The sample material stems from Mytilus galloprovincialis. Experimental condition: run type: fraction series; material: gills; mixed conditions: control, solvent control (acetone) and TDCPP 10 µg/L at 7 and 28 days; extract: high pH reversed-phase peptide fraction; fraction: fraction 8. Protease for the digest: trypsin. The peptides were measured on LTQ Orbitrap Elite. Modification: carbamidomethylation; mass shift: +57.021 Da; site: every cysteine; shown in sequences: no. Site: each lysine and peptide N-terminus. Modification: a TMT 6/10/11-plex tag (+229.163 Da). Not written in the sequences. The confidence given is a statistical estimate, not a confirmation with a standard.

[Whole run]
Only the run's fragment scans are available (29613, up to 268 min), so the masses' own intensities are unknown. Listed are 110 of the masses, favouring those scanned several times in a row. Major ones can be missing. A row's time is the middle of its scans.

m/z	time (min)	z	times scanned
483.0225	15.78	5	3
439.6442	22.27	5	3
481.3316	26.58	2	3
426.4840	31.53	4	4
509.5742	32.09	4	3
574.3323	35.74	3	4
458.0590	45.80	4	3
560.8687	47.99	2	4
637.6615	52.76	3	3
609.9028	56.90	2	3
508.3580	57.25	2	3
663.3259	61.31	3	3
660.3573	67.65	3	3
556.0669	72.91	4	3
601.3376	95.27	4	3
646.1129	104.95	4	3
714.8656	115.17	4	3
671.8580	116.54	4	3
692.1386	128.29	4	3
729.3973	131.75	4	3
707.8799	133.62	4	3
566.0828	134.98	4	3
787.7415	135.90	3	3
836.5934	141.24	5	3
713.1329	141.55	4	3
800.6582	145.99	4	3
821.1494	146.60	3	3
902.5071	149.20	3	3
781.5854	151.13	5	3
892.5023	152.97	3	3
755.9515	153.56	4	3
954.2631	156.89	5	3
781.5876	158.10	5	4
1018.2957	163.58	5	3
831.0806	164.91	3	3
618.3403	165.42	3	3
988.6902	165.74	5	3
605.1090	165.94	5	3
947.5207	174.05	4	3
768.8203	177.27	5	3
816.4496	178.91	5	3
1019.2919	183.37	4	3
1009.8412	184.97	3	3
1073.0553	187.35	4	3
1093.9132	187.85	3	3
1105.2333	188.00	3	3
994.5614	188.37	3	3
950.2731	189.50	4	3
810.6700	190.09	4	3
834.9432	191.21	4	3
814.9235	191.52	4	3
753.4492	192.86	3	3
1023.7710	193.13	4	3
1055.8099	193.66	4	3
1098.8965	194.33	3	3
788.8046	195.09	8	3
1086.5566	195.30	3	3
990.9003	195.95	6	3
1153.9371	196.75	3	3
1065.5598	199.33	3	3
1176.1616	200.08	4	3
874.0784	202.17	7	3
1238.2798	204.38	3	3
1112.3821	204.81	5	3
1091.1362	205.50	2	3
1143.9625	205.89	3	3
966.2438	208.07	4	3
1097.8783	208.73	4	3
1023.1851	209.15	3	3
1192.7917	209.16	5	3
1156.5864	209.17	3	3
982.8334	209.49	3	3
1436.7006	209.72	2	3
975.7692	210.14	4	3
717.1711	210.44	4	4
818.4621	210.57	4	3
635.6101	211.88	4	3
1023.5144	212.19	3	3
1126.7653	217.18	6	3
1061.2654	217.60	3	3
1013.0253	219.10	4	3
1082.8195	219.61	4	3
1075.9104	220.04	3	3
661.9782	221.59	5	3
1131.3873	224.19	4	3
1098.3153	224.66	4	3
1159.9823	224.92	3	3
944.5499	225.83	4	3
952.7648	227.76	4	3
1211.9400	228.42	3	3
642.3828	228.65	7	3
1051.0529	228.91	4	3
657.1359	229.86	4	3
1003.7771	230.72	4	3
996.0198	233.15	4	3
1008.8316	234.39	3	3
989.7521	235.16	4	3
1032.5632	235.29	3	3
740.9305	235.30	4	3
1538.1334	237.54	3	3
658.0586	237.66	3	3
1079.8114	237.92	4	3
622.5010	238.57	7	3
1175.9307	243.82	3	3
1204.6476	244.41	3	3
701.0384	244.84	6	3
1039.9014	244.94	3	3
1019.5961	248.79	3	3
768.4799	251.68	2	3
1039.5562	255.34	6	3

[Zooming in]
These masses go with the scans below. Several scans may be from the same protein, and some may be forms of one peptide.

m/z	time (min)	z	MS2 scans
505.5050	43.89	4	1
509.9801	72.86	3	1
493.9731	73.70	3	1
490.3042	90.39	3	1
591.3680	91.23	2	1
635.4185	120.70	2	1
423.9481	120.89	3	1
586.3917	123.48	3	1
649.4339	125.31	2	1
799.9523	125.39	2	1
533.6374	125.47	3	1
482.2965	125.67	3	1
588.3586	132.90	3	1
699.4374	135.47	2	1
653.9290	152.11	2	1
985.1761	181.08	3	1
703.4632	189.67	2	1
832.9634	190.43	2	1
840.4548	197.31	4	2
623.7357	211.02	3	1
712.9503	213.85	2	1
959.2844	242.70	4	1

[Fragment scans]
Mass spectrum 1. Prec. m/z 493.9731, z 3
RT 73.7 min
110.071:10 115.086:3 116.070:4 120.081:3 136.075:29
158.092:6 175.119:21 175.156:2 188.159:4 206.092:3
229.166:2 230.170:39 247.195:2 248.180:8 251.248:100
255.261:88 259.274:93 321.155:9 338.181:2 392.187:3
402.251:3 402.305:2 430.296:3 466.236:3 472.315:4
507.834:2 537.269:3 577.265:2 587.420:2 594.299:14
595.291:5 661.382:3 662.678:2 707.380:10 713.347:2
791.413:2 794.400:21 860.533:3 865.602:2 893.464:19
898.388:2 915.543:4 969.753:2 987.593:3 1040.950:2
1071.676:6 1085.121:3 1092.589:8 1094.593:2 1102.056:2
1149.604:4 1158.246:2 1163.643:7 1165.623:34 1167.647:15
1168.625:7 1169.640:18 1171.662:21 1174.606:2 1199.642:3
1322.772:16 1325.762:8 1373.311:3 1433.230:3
Matched peaks:
- cleaved tag, 230.170
- imm. Y, 136.075
- y8, 794.400
- y1, 175.119
- y9, 893.464
- y6, 594.299
- y7, 707.380
- y2-17, 321.155
- b7, 1071.676
- y1-17, 158.092
- b5(2+), 472.315
- y4, 466.236
- y3-17, 392.187
- y5, 537.269
- y6-17, 577.265
- b1, 587.420
- b6(2+), 507.834
- y2, 338.181
Putative IDs: {"KVSLGAGAYR": "99%"}
Protein: Aspartate aminotransferase (MGAL_10B071831, A0A8B6G9A0)

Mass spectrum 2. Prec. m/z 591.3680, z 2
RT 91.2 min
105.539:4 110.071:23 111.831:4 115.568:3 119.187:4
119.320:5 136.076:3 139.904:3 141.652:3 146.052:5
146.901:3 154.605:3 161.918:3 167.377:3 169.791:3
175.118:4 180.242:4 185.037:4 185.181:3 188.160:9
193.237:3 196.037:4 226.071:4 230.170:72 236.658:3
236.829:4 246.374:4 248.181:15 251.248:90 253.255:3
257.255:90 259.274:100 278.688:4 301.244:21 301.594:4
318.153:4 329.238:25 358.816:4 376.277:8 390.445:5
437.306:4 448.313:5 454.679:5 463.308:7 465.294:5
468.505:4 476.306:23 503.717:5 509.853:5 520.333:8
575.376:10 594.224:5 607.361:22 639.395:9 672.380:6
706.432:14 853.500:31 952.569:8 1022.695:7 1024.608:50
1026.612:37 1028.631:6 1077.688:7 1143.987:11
Matched peaks:
- cleaved tag, 230.170
- y6, 853.500
- b1, 329.238
- b2, 476.306
- y4, 607.361
- a1, 301.244
- y5, 706.432
- b3, 575.376
- y1, 376.277
- y3, 520.333
- y2, 463.308
- a2, 448.313
Putative IDs: {"VFVSGSK": "90%"}
Protein: CAP-Gly domain-containing linker protein 1 (MGAL_10B010417, A0A8B6HH45)

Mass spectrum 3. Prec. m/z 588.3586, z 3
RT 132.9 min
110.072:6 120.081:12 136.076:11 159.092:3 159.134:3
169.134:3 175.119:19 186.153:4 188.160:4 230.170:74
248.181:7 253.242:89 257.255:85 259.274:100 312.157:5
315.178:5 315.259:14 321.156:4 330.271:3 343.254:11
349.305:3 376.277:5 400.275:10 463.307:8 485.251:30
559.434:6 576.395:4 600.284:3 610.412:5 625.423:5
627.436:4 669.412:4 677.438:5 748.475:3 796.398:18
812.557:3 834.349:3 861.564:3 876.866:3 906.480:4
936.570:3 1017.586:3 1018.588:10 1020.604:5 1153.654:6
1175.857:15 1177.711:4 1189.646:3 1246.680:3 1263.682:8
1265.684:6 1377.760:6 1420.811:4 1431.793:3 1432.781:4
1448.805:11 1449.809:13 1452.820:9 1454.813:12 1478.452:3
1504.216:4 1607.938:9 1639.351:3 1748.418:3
Matched peaks:
- cleaved tag, 230.170
- y3, 485.251
- y1, 175.119
- y6, 796.398
- a1, 315.259
- imm. F, 120.081
- imm. Y, 136.076
- b1, 343.254
- b2, 400.275
- y7, 1153.654
- b4, 610.412
- y10, 1420.811
- y2-17, 321.156
Putative IDs: {"IGPIKPVDFYR": "99%"}
Protein: Bleomycin hydrolase (MGAL_10B074276, A0A8B6C004)

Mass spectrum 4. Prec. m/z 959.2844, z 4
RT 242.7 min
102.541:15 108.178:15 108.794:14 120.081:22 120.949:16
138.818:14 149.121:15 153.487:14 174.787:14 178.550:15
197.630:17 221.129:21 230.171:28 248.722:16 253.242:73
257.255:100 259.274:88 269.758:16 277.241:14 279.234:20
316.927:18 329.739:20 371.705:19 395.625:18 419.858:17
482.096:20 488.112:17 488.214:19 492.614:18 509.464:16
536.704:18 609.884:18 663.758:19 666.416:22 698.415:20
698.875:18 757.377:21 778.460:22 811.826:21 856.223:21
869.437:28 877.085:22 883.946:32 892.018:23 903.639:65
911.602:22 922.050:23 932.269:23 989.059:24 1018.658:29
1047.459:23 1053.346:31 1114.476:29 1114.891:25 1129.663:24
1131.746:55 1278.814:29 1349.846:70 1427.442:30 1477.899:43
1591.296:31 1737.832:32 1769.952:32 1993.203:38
Matched peaks:
- y8, 1349.846
- y4, 903.639
- y6, 1131.746
- y9, 1477.899
- b11, 1737.832
- y5, 1018.658
- y7, 1278.814
- b11(2+), 869.437
- cleaved tag, 230.171
- imm. F, 120.081
- y8-18(2+), 666.416
Putative IDs: {"YKPDSDDLSEEAVTTFVQAFLDGKLK picked at isotope +1": "90%"}
Protein: Protein disulfide-isomerase (MGAL_10B011470, A0A8B6EJ02)

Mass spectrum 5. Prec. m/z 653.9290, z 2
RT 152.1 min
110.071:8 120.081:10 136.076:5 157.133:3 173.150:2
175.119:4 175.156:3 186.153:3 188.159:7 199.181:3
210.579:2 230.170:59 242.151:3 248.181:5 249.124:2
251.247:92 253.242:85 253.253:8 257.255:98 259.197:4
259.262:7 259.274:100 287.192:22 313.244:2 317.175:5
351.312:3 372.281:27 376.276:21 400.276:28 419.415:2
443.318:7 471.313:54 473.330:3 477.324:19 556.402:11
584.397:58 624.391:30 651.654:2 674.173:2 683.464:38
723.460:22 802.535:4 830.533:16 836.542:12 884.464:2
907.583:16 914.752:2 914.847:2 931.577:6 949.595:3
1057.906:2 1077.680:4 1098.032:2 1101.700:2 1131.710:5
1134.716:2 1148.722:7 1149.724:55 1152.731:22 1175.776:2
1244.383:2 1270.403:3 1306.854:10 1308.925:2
Matched peaks:
- cleaved tag, 230.170
- b4, 584.397
- b3, 471.313
- b5, 683.464
- y3, 624.391
- b2, 400.276
- a2, 372.281
- b1, 287.192
- y4, 723.460
- y1, 376.276
- y2, 477.324
- y6, 907.583
- b6, 830.533
- y5, 836.542
- a4, 556.402
- imm. F, 120.081
- parent, 1306.854
- a3, 443.318
- b7, 931.577
- a1, 259.197
- a6, 802.535
Putative IDs: {"GIALVFTK": "99%"}
Protein: Dynein heavy chain tail domain-containing protein (MGAL_10B018275, A0A8B6FLH4)

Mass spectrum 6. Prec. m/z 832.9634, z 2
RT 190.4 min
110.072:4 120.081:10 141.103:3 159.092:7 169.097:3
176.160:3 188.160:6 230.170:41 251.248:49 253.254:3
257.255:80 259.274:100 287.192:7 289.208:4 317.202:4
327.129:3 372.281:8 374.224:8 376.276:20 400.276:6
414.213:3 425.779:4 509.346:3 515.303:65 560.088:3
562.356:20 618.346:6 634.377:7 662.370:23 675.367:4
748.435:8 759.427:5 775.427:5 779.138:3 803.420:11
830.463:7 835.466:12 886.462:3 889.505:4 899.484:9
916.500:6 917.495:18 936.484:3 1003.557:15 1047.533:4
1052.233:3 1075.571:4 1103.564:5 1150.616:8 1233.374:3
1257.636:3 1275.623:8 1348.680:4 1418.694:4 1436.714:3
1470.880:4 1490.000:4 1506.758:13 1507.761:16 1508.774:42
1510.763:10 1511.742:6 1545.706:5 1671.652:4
Matched peaks:
- b3, 515.303
- cleaved tag, 230.170
- b4, 662.370
- y1, 376.276
- y2, 562.356
- b7, 917.495
- y6, 1003.557
- y4, 835.466
- imm. F, 120.081
- b7-18, 899.484
- a2, 372.281
- y3, 748.435
- y7, 1150.616
- b1, 287.192
- imm. W, 159.092
- b6, 830.463
- a4, 634.377
- b2, 400.276
- b5, 759.427
- b8, 1103.564
- a8, 1075.571
Putative IDs: {"GLDFPASWWK": "99%"}
Protein: EF-hand domain-containing protein (MGAL_10B051891, A0A8B6DN95)

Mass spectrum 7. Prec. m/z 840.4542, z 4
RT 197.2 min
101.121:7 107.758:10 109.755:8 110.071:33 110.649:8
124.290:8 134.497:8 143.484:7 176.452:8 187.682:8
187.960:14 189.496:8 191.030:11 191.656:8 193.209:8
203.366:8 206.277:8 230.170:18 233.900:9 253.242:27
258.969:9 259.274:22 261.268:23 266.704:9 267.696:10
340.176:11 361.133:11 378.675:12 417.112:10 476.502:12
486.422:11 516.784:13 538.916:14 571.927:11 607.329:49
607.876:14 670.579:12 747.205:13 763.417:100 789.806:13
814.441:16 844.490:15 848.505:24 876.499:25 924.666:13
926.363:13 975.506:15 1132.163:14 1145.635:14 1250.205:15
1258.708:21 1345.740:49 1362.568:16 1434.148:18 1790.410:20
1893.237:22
Matched peaks:
- b5, 763.417
- b3, 607.329
- y11, 1345.740
- imm. H, 110.071
- b6, 876.499
- a6, 848.505
- y10, 1258.708
- cleaved tag, 230.170
- y7, 975.506
- y6, 844.490
- y9, 1145.635
Putative IDs: {"YVDVGIPCNNKGTHSIGLMWWLLAR": "90%"}
Protein: Small ribosomal subunit protein uS2 (MGAL_10B014739, A0A8B6EKC0)

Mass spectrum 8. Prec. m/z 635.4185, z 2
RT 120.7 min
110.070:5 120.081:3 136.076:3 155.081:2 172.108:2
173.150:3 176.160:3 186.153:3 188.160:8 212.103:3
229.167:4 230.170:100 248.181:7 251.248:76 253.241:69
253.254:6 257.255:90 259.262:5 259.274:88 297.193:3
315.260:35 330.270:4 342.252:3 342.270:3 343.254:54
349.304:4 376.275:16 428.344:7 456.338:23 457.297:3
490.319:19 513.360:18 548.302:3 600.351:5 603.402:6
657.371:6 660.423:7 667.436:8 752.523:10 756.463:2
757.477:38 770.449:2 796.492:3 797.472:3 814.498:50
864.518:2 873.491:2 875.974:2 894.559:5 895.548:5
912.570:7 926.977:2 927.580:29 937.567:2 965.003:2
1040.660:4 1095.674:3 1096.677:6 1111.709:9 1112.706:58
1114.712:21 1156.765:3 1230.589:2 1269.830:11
Matched peaks:
- cleaved tag, 230.170
- b1, 343.254
- y6, 814.498
- y5, 757.477
- a1, 315.260
- y7, 927.580
- b2, 456.338
- y2, 490.319
- b3, 513.360
- y1, 376.275
- parent, 1269.830
- b5, 667.436
- y4, 660.423
- a2, 428.344
- y3, 603.402
- b7, 894.559
- y6-17, 797.472
- int(GPG), 212.103
Putative IDs: {"LLGPGLNK": "99%"}
Protein: Large ribosomal subunit protein uL1 (MGAL_10B054213, A0A8B6CGB4)

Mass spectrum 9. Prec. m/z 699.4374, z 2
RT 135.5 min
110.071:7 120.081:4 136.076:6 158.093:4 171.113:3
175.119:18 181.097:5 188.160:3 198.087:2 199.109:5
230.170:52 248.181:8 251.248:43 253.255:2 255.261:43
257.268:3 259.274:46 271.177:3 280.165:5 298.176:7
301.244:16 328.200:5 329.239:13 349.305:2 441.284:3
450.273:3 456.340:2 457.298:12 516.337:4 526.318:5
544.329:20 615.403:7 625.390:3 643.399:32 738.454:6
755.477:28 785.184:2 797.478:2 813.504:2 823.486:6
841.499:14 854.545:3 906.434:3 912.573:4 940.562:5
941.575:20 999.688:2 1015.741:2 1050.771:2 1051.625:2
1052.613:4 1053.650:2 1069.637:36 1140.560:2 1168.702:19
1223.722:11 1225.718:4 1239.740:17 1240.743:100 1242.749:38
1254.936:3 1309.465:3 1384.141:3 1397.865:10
Matched peaks:
- cleaved tag, 230.170
- y10, 1069.637
- b4, 643.399
- y7, 755.477
- y9, 941.575
- b3, 544.329
- y1, 175.119
- a1, 301.244
- b6, 841.499
- b1, 329.239
- b2, 457.298
- parent, 1397.865
- a4, 615.403
- int(VPT), 298.176
- y7-17, 738.454
- b6-18, 823.486
- b7, 940.562
- int(VPT-18), 280.165
- b3-18, 526.318
- y3-17, 328.200
- y1-17, 158.093
- a7, 912.573
- a3, 516.337
- y10-17, 1052.613
- b4-18, 625.390
- y2-17, 271.177
- y8, 854.545
- y4-17, 441.284
- a6, 813.504
- y10-18, 1051.625
- b8, 1053.650
Putative IDs: {"VQSVPTVLGIR": "99%"}
Protein: Thioredoxin 1 (MGAL_10B034854, A0A8B6E8Z9)

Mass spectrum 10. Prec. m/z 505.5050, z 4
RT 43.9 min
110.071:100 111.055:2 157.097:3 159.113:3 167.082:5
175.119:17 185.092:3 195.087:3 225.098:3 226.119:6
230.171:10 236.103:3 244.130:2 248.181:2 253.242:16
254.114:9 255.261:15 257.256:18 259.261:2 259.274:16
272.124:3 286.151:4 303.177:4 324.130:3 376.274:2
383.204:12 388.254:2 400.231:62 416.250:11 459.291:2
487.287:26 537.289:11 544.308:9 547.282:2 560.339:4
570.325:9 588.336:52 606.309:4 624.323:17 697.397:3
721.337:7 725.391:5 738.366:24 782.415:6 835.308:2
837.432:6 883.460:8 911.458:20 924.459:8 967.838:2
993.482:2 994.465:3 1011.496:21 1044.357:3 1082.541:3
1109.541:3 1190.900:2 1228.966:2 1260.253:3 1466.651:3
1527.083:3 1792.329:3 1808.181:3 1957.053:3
Matched peaks:
- imm. H, 110.071
- y3, 400.231
- b3, 588.336
- b2, 487.287
- y6, 738.366
- y9, 1011.496
- b6, 911.458
- y1, 175.119
- y5, 624.323
- y3-17, 383.204
- y4, 537.289
- b1, 416.250
- cleaved tag, 230.171
- b3-18, 570.325
- int(PSS-18), 254.114
- y8, 924.459
- a6, 883.460
- y6-17, 721.337
- int(PQ), 226.119
- y7, 837.432
- b5, 782.415
- b4, 725.391
- int(PS-18), 167.082
- a3, 560.339
- y2-17, 286.151
- y2, 303.177
- y5-18, 606.309
- y9-17, 994.465
- int(PS), 185.092
- int(HGE), 324.130
- a4, 697.397
- int(PS-28), 157.097
- int(HG), 195.087
- int(PSS), 272.124
- int(SH), 225.098
- a2, 459.291
- y9-18, 993.482
- a1, 388.254
Putative IDs: {"WATHGEPSSVNSHPQR": "99%"}
Protein: glutamine--fructose-6-phosphate transaminase (isomerizing) (MGAL_10B057027, A0A8B6ETS8)

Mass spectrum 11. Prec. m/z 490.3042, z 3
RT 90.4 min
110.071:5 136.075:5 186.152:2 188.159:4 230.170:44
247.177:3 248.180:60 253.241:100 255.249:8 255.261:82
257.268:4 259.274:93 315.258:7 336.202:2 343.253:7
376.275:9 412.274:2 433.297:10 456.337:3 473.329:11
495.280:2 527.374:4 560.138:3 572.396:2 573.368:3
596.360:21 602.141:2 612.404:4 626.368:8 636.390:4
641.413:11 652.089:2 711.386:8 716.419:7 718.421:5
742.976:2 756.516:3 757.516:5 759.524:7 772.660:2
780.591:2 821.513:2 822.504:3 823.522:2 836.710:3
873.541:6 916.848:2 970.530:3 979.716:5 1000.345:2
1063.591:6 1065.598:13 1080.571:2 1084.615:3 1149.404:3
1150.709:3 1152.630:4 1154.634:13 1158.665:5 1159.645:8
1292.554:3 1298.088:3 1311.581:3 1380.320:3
Matched peaks: none made
Putative IDs: not identified

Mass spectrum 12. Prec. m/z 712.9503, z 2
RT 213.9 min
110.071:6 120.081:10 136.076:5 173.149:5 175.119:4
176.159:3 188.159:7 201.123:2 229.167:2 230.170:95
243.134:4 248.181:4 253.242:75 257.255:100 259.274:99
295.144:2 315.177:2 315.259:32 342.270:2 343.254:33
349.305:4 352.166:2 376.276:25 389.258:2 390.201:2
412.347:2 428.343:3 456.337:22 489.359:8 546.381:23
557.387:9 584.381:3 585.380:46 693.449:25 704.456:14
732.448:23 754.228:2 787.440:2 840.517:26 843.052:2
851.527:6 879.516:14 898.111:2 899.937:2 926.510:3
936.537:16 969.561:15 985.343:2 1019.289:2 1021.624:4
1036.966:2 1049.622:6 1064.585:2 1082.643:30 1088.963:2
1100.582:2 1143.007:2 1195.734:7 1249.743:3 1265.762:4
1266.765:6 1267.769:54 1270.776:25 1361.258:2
Matched peaks:
- cleaved tag, 230.170
- b3, 585.380
- b1, 343.254
- a1, 315.259
- y7, 1082.643
- y5, 840.517
- y4, 693.449
- y1, 376.276
- y3, 546.381
- b4, 732.448
- b2, 456.337
- b6, 936.537
- y6, 969.561
- b5, 879.516
- a4, 704.456
- imm. F, 120.081
- a3, 557.387
- y2, 489.359
- a5, 851.527
- b7, 1049.622
- a7, 1021.624
- a2, 428.343
- int(LEF), 390.201
- int(FFG), 352.166
Putative IDs: {"ILEFFGLK": "99%"}
Protein: Protein disulfide-isomerase (MGAL_10B011470, A0A8B6EJ02)

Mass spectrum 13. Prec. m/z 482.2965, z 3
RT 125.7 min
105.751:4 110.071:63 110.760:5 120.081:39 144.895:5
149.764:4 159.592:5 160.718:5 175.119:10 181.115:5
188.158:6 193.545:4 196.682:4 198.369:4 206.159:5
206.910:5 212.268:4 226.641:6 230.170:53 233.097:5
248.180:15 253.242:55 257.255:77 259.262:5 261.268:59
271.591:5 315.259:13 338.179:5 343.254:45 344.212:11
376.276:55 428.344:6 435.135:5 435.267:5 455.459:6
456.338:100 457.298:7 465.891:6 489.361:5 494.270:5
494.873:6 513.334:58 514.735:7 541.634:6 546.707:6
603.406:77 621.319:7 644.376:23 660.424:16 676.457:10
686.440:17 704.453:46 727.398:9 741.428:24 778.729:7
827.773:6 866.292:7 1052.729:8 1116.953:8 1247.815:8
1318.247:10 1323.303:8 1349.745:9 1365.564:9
Matched peaks:
- b2, 456.338
- b3, 603.406
- imm. H, 110.071
- y2, 513.334
- y1, 376.276
- cleaved tag, 230.170
- b4, 704.453
- b1, 343.254
- imm. F, 120.081
- y4, 741.428
- y3, 644.376
- b4-18, 686.440
- a1, 315.259
- a4, 676.457
- a2, 428.344
Putative IDs: {"LLFTPMHK": "99%"}
Protein: Kindlin 2 (MGAL_10B009479, A0A8B6G210)

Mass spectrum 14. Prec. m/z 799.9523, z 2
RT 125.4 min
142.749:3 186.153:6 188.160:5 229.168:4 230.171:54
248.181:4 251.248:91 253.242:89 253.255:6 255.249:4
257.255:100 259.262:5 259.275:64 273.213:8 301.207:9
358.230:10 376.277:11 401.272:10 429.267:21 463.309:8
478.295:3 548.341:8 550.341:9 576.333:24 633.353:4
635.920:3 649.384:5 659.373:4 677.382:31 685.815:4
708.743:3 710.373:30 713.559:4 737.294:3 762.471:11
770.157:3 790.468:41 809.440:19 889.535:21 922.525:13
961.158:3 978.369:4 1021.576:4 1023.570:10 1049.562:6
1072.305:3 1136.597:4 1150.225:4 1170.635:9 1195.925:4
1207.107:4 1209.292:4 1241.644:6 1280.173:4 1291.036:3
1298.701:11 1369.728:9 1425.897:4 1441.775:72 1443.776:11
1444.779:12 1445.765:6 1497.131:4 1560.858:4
Matched peaks:
- cleaved tag, 230.171
- b6, 790.468
- b5, 677.382
- y4, 710.373
- b4, 576.333
- b3, 429.267
- b7, 889.535
- y5, 809.440
- y6, 922.525
- y1, 376.277
- a6, 762.471
- y10, 1298.701
- a3, 401.272
- b2, 358.230
- y7, 1023.570
- y8, 1170.635
- b1, 301.207
- y3, 550.341
- a4, 548.341
- a1, 273.213
- y2, 463.309
- b8, 1049.562
- a5, 649.384
- b9, 1136.597
- a8, 1021.576
- b5-18, 659.373
Putative IDs: {"AGAFTLVCSSK": "99%"}
Protein: Aspartate aminotransferase (MGAL_10B071831, A0A8B6G9A0)

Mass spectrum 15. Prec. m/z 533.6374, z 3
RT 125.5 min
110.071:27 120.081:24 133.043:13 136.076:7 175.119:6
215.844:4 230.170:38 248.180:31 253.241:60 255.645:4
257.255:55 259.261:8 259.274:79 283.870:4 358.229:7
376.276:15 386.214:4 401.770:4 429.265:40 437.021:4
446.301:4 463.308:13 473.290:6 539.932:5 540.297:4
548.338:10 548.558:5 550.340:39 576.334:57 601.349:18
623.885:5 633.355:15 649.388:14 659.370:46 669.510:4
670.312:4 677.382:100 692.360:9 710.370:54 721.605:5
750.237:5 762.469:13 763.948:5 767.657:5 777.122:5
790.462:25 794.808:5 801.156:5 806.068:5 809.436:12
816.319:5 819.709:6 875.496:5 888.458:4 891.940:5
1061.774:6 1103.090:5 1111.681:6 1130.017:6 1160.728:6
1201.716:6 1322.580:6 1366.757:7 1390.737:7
The same neutral mass as scan 14, at another charge and at about the same time. Recurring here: that scan's b4, b5, b6, y1, y2, y3, y4 and y5.
Matched peaks:
- b5, 677.382
- b4, 576.334
- y4, 710.370
- b5-18, 659.370
- b3, 429.265
- y3, 550.340
- cleaved tag, 230.170
- b6, 790.462
- imm. F, 120.081
- y1, 376.276
- a5, 649.388
- y2, 463.308
- imm. C(cam), 133.043
- a6, 762.469
- y5, 809.436
- a4, 548.338
- y4-18, 692.360
- b2, 358.229
Putative IDs: {"AGAFTLVCSSK": "99%"}
Protein: Aspartate aminotransferase (MGAL_10B071831, A0A8B6G9A0)

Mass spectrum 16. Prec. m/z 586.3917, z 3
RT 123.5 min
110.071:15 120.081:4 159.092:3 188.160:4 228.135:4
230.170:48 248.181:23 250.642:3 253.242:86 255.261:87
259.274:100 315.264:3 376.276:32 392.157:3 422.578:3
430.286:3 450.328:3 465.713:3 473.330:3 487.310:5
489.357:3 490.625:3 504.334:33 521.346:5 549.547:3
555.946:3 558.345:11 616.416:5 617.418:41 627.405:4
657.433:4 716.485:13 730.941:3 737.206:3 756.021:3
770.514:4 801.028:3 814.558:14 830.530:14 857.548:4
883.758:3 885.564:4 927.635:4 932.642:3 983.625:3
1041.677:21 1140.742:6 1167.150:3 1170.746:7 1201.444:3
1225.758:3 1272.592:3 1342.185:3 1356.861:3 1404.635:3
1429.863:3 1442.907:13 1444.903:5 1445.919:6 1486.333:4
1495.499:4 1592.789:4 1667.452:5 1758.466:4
Matched peaks:
- cleaved tag, 230.170
- y3, 617.418
- y2, 504.334
- y1, 376.276
- b5, 1041.677
- y5, 830.530
- b3, 814.558
- y4, 716.485
- y8, 1170.746
- b6, 1140.742
- b5(2+), 521.346
- y2-17, 487.310
- b4, 927.635
Putative IDs: {"KLNLNVLQK": "99%"}
Protein: Transcription elongation factor (MGAL_10B094385, A0A8B6FNQ5)

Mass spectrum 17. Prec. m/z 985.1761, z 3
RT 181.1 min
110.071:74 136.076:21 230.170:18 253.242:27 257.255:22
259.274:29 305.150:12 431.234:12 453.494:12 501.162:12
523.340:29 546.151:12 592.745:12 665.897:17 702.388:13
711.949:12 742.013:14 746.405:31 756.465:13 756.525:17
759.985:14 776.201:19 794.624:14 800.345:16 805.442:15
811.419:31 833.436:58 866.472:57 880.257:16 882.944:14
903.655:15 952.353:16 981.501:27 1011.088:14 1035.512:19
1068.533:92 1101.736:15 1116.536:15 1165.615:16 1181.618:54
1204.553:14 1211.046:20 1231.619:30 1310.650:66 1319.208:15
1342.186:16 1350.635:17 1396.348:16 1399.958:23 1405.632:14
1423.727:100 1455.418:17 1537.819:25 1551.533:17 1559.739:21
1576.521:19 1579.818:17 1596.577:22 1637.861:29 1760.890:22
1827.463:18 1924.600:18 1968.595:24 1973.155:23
Matched peaks:
- y12, 1423.727
- y9, 1068.533
- imm. H, 110.071
- y11, 1310.650
- b6, 833.436
- y7, 866.472
- y10, 1181.618
- b5, 746.405
- y14, 1637.861
- y8, 981.501
- imm. Y, 136.076
- b18-18(2+), 1035.512
- cleaved tag, 230.170
- a6, 805.442
- y22-17(2+), 1204.553
Putative IDs: {"LVSCGSHSGTTTLLELSDSLYSLQR": "90%"}
Protein: Dynein intermediate chain 2, axonemal (MGAL_10B003073, A0A8B6HJV7)

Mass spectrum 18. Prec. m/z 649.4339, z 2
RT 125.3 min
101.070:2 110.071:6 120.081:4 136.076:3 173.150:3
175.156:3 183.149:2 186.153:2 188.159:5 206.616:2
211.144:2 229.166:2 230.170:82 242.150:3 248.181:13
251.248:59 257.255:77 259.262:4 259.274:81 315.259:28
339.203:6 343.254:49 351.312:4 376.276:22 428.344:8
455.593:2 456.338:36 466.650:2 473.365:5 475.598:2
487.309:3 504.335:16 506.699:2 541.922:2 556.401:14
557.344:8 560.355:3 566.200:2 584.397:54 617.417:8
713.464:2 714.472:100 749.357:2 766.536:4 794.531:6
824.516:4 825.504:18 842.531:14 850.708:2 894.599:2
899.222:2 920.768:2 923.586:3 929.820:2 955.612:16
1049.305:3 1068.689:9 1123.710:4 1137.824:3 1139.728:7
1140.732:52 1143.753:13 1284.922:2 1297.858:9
Matched peaks:
- y4, 714.472
- cleaved tag, 230.170
- b3, 584.397
- b1, 343.254
- b2, 456.338
- a1, 315.259
- y1, 376.276
- y5-17, 825.504
- y6, 955.612
- y2, 504.335
- y5, 842.531
- a3, 556.401
- parent, 1297.858
- a2, 428.344
- y3, 617.417
- int(LQP), 339.203
- b5, 794.531
- a5, 766.536
- int(LQ), 242.150
- y2-17, 487.309
- int(PL-28), 183.149
- int(PL), 211.144
- imm. Q, 101.070
Putative IDs: {"LLQPLQK": "99%"}
Protein: Uncharacterized protein (MGAL_10B046951, A0A8B6DRD6)

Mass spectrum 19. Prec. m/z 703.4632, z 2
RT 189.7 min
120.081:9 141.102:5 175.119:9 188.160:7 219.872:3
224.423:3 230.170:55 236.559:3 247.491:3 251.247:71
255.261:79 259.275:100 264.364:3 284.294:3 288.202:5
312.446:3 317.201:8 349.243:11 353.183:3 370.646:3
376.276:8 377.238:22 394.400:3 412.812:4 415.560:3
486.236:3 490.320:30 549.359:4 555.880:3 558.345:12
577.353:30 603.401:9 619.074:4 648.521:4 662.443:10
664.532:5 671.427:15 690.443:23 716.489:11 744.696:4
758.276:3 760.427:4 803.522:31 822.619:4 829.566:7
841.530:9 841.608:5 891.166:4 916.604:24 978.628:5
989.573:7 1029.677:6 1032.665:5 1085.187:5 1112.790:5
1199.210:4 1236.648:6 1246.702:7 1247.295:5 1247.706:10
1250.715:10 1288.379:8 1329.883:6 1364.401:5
Matched peaks:
- cleaved tag, 230.170
- b5, 803.522
- b2, 490.320
- b3, 577.353
- b6, 916.604
- b4, 690.443
- b1, 377.238
- y4, 716.489
- a1, 349.243
- a4, 662.443
- imm. F, 120.081
- y3, 603.401
- y1, 376.276
- y5, 829.566
- y7, 1029.677
- a3, 549.359
Putative IDs: {"FLSILINK": "99%"}
Protein: Uncharacterized protein (MGAL_10B018132, A0A8B6GAU2)
Likely also present: SVAALLGFELR (2+, m/z 702.92): y1 175.119, y2 288.202, b4 558.345, b5 671.427, b7 841.530, y9 989.573

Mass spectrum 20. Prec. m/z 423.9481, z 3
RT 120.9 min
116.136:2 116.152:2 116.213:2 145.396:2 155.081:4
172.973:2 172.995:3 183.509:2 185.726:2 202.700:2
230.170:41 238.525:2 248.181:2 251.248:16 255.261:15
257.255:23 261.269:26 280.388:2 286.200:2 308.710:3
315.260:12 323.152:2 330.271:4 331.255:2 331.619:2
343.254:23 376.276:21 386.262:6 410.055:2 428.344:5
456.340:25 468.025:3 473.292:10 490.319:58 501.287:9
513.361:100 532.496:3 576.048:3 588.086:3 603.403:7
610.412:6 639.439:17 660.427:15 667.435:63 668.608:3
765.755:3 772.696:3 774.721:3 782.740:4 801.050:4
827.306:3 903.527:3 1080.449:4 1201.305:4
The same neutral mass as scan 8, in a different charge state and at about the same time. Shared peaks include scan 8's b1, b2, b3, b5, y1, y2, y3 and y4.
Matched peaks:
- b3, 513.361
- b5, 667.435
- y2, 490.319
- cleaved tag, 230.170
- b2, 456.340
- b1, 343.254
- y1, 376.276
- a5, 639.439
- y4, 660.427
- a1, 315.260
- y2-17, 473.292
- y3, 603.403
- b4, 610.412
- a2, 428.344
- int(GP), 155.081
Putative IDs: {"LLGPGLNK": "99%"}
Protein: Large ribosomal subunit protein uL1 (MGAL_10B054213, A0A8B6CGB4)

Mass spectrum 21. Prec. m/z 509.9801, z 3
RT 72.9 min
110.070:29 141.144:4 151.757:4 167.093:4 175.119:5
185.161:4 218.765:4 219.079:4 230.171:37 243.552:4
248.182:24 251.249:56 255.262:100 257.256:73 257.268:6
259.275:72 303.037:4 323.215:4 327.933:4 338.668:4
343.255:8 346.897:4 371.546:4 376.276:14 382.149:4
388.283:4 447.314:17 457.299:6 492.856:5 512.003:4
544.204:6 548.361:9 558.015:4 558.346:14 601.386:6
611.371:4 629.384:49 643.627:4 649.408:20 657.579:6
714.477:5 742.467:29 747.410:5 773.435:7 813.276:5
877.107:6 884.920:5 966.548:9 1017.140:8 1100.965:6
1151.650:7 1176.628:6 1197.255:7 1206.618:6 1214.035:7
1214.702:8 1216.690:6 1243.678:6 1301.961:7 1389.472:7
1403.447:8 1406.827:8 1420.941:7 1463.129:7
Matched peaks:
- b4, 629.384
- cleaved tag, 230.171
- b5, 742.467
- imm. H, 110.070
- y4, 649.408
- y2, 447.314
- y1, 376.276
- b3, 558.346
- y3, 548.361
- b1, 343.255
- a4, 601.386
- b2, 457.299
- a5, 714.477
- b4-18, 611.371
Putative IDs: {"INTALHTTAK": "99%"}
Protein: EF-hand domain-containing protein (MGAL_10B051891, A0A8B6DN95)

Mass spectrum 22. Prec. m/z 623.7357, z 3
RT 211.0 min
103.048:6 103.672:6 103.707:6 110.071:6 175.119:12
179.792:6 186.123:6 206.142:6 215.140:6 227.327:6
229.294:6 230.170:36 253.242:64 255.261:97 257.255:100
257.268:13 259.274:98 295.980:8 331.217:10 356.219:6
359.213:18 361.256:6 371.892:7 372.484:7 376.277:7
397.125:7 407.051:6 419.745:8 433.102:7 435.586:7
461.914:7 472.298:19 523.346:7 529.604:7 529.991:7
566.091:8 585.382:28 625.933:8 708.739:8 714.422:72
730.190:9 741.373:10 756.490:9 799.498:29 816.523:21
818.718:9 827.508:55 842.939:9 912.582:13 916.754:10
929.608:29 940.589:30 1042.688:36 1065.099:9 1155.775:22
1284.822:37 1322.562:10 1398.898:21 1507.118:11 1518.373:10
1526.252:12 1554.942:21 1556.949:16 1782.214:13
Matched peaks:
- b4, 714.422
- b5, 827.508
- y9, 1284.822
- cleaved tag, 230.170
- y7, 1042.688
- b6, 940.589
- y5-17, 799.498
- y6, 929.608
- b3, 585.382
- y8, 1155.775
- y5, 816.523
- b2, 472.298
- b1, 359.213
- y6-17, 912.582
- y1, 175.119
- a1, 331.217
- int(ILE), 356.219
Putative IDs: {"EILEILINGLKR": "99%"}
Protein: glutamine--fructose-6-phosphate transaminase (isomerizing) (MGAL_10B057027, A0A8B6ETS8)

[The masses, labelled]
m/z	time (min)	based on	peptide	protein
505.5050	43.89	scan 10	WATHGEPSSVNSHPQR	glutamine--fructose-6-phosphate transaminase (isomerizing) (A0A8B6ETS8)
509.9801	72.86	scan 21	INTALHTTAK	EF-hand domain-containing protein (A0A8B6DN95)
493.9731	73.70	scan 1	KVSLGAGAYR	Aspartate aminotransferase (A0A8B6G9A0)
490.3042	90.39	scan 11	unknown	-
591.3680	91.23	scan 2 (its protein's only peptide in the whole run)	VFVSGSK	CAP-Gly domain-containing linker protein 1 (A0A8B6HH45) (rests on one peptide)
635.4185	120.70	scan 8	LLGPGLNK	Large ribosomal subunit protein uL1 (A0A8B6CGB4)
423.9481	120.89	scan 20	LLGPGLNK	Large ribosomal subunit protein uL1 (A0A8B6CGB4)
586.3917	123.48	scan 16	KLNLNVLQK	Transcription elongation factor (A0A8B6FNQ5)
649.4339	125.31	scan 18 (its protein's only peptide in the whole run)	LLQPLQK	Uncharacterized protein (A0A8B6DRD6) (rests on one peptide)
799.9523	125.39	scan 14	AGAFTLVCSSK	Aspartate aminotransferase (A0A8B6G9A0)
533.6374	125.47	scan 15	AGAFTLVCSSK	Aspartate aminotransferase (A0A8B6G9A0)
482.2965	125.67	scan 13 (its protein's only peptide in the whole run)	LLFTPMHK	Kindlin 2 (A0A8B6G210) (rests on one peptide)
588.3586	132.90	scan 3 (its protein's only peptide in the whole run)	IGPIKPVDFYR	Bleomycin hydrolase (A0A8B6C004) (rests on one peptide)
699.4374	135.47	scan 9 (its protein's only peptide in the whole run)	VQSVPTVLGIR	Thioredoxin 1 (A0A8B6E8Z9) (rests on one peptide)
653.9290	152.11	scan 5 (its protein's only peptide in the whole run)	GIALVFTK	Dynein heavy chain tail domain-containing protein (A0A8B6FLH4) (rests on one peptide)
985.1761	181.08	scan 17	LVSCGSHSGTTTLLELSDSLYSLQR	Dynein intermediate chain 2, axonemal (A0A8B6HJV7)
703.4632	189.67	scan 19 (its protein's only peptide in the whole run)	FLSILINK	Uncharacterized protein (A0A8B6GAU2) (rests on one peptide)
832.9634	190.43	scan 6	GLDFPASWWK	EF-hand domain-containing protein (A0A8B6DN95)
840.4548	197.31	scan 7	YVDVGIPCNNKGTHSIGLMWWLLAR	Small ribosomal subunit protein uS2 (A0A8B6EKC0)
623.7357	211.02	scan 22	EILEILINGLKR	glutamine--fructose-6-phosphate transaminase (isomerizing) (A0A8B6ETS8)
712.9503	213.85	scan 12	ILEFFGLK	Protein disulfide-isomerase (A0A8B6EJ02)
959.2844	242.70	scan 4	YKPDSDDLSEEAVTTFVQAFLDGKLK picked at isotope +1	Protein disulfide-isomerase (A0A8B6EJ02)

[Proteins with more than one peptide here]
- Scans 1, 14 and 15: 2 peptides of Aspartate aminotransferase (MGAL_10B071831, A0A8B6G9A0). These scans cover residues 57-66 and 286-296 of its 428 residues.
- Scans 4 and 12: 2 peptides of Protein disulfide-isomerase (MGAL_10B011470, A0A8B6EJ02). These scans cover residues 297-304 and 323-348 of its 497 residues.
- Scans 6 and 21: 2 peptides of EF-hand domain-containing protein (MGAL_10B051891, A0A8B6DN95). These scans cover residues 90-99 and 314-323 of its 326 residues.
- Scans 10 and 22: 2 peptides of glutamine--fructose-6-phosphate transaminase (isomerizing) (MGAL_10B057027, A0A8B6ETS8). These scans cover residues 26-37 and 101-116 of its 207 residues.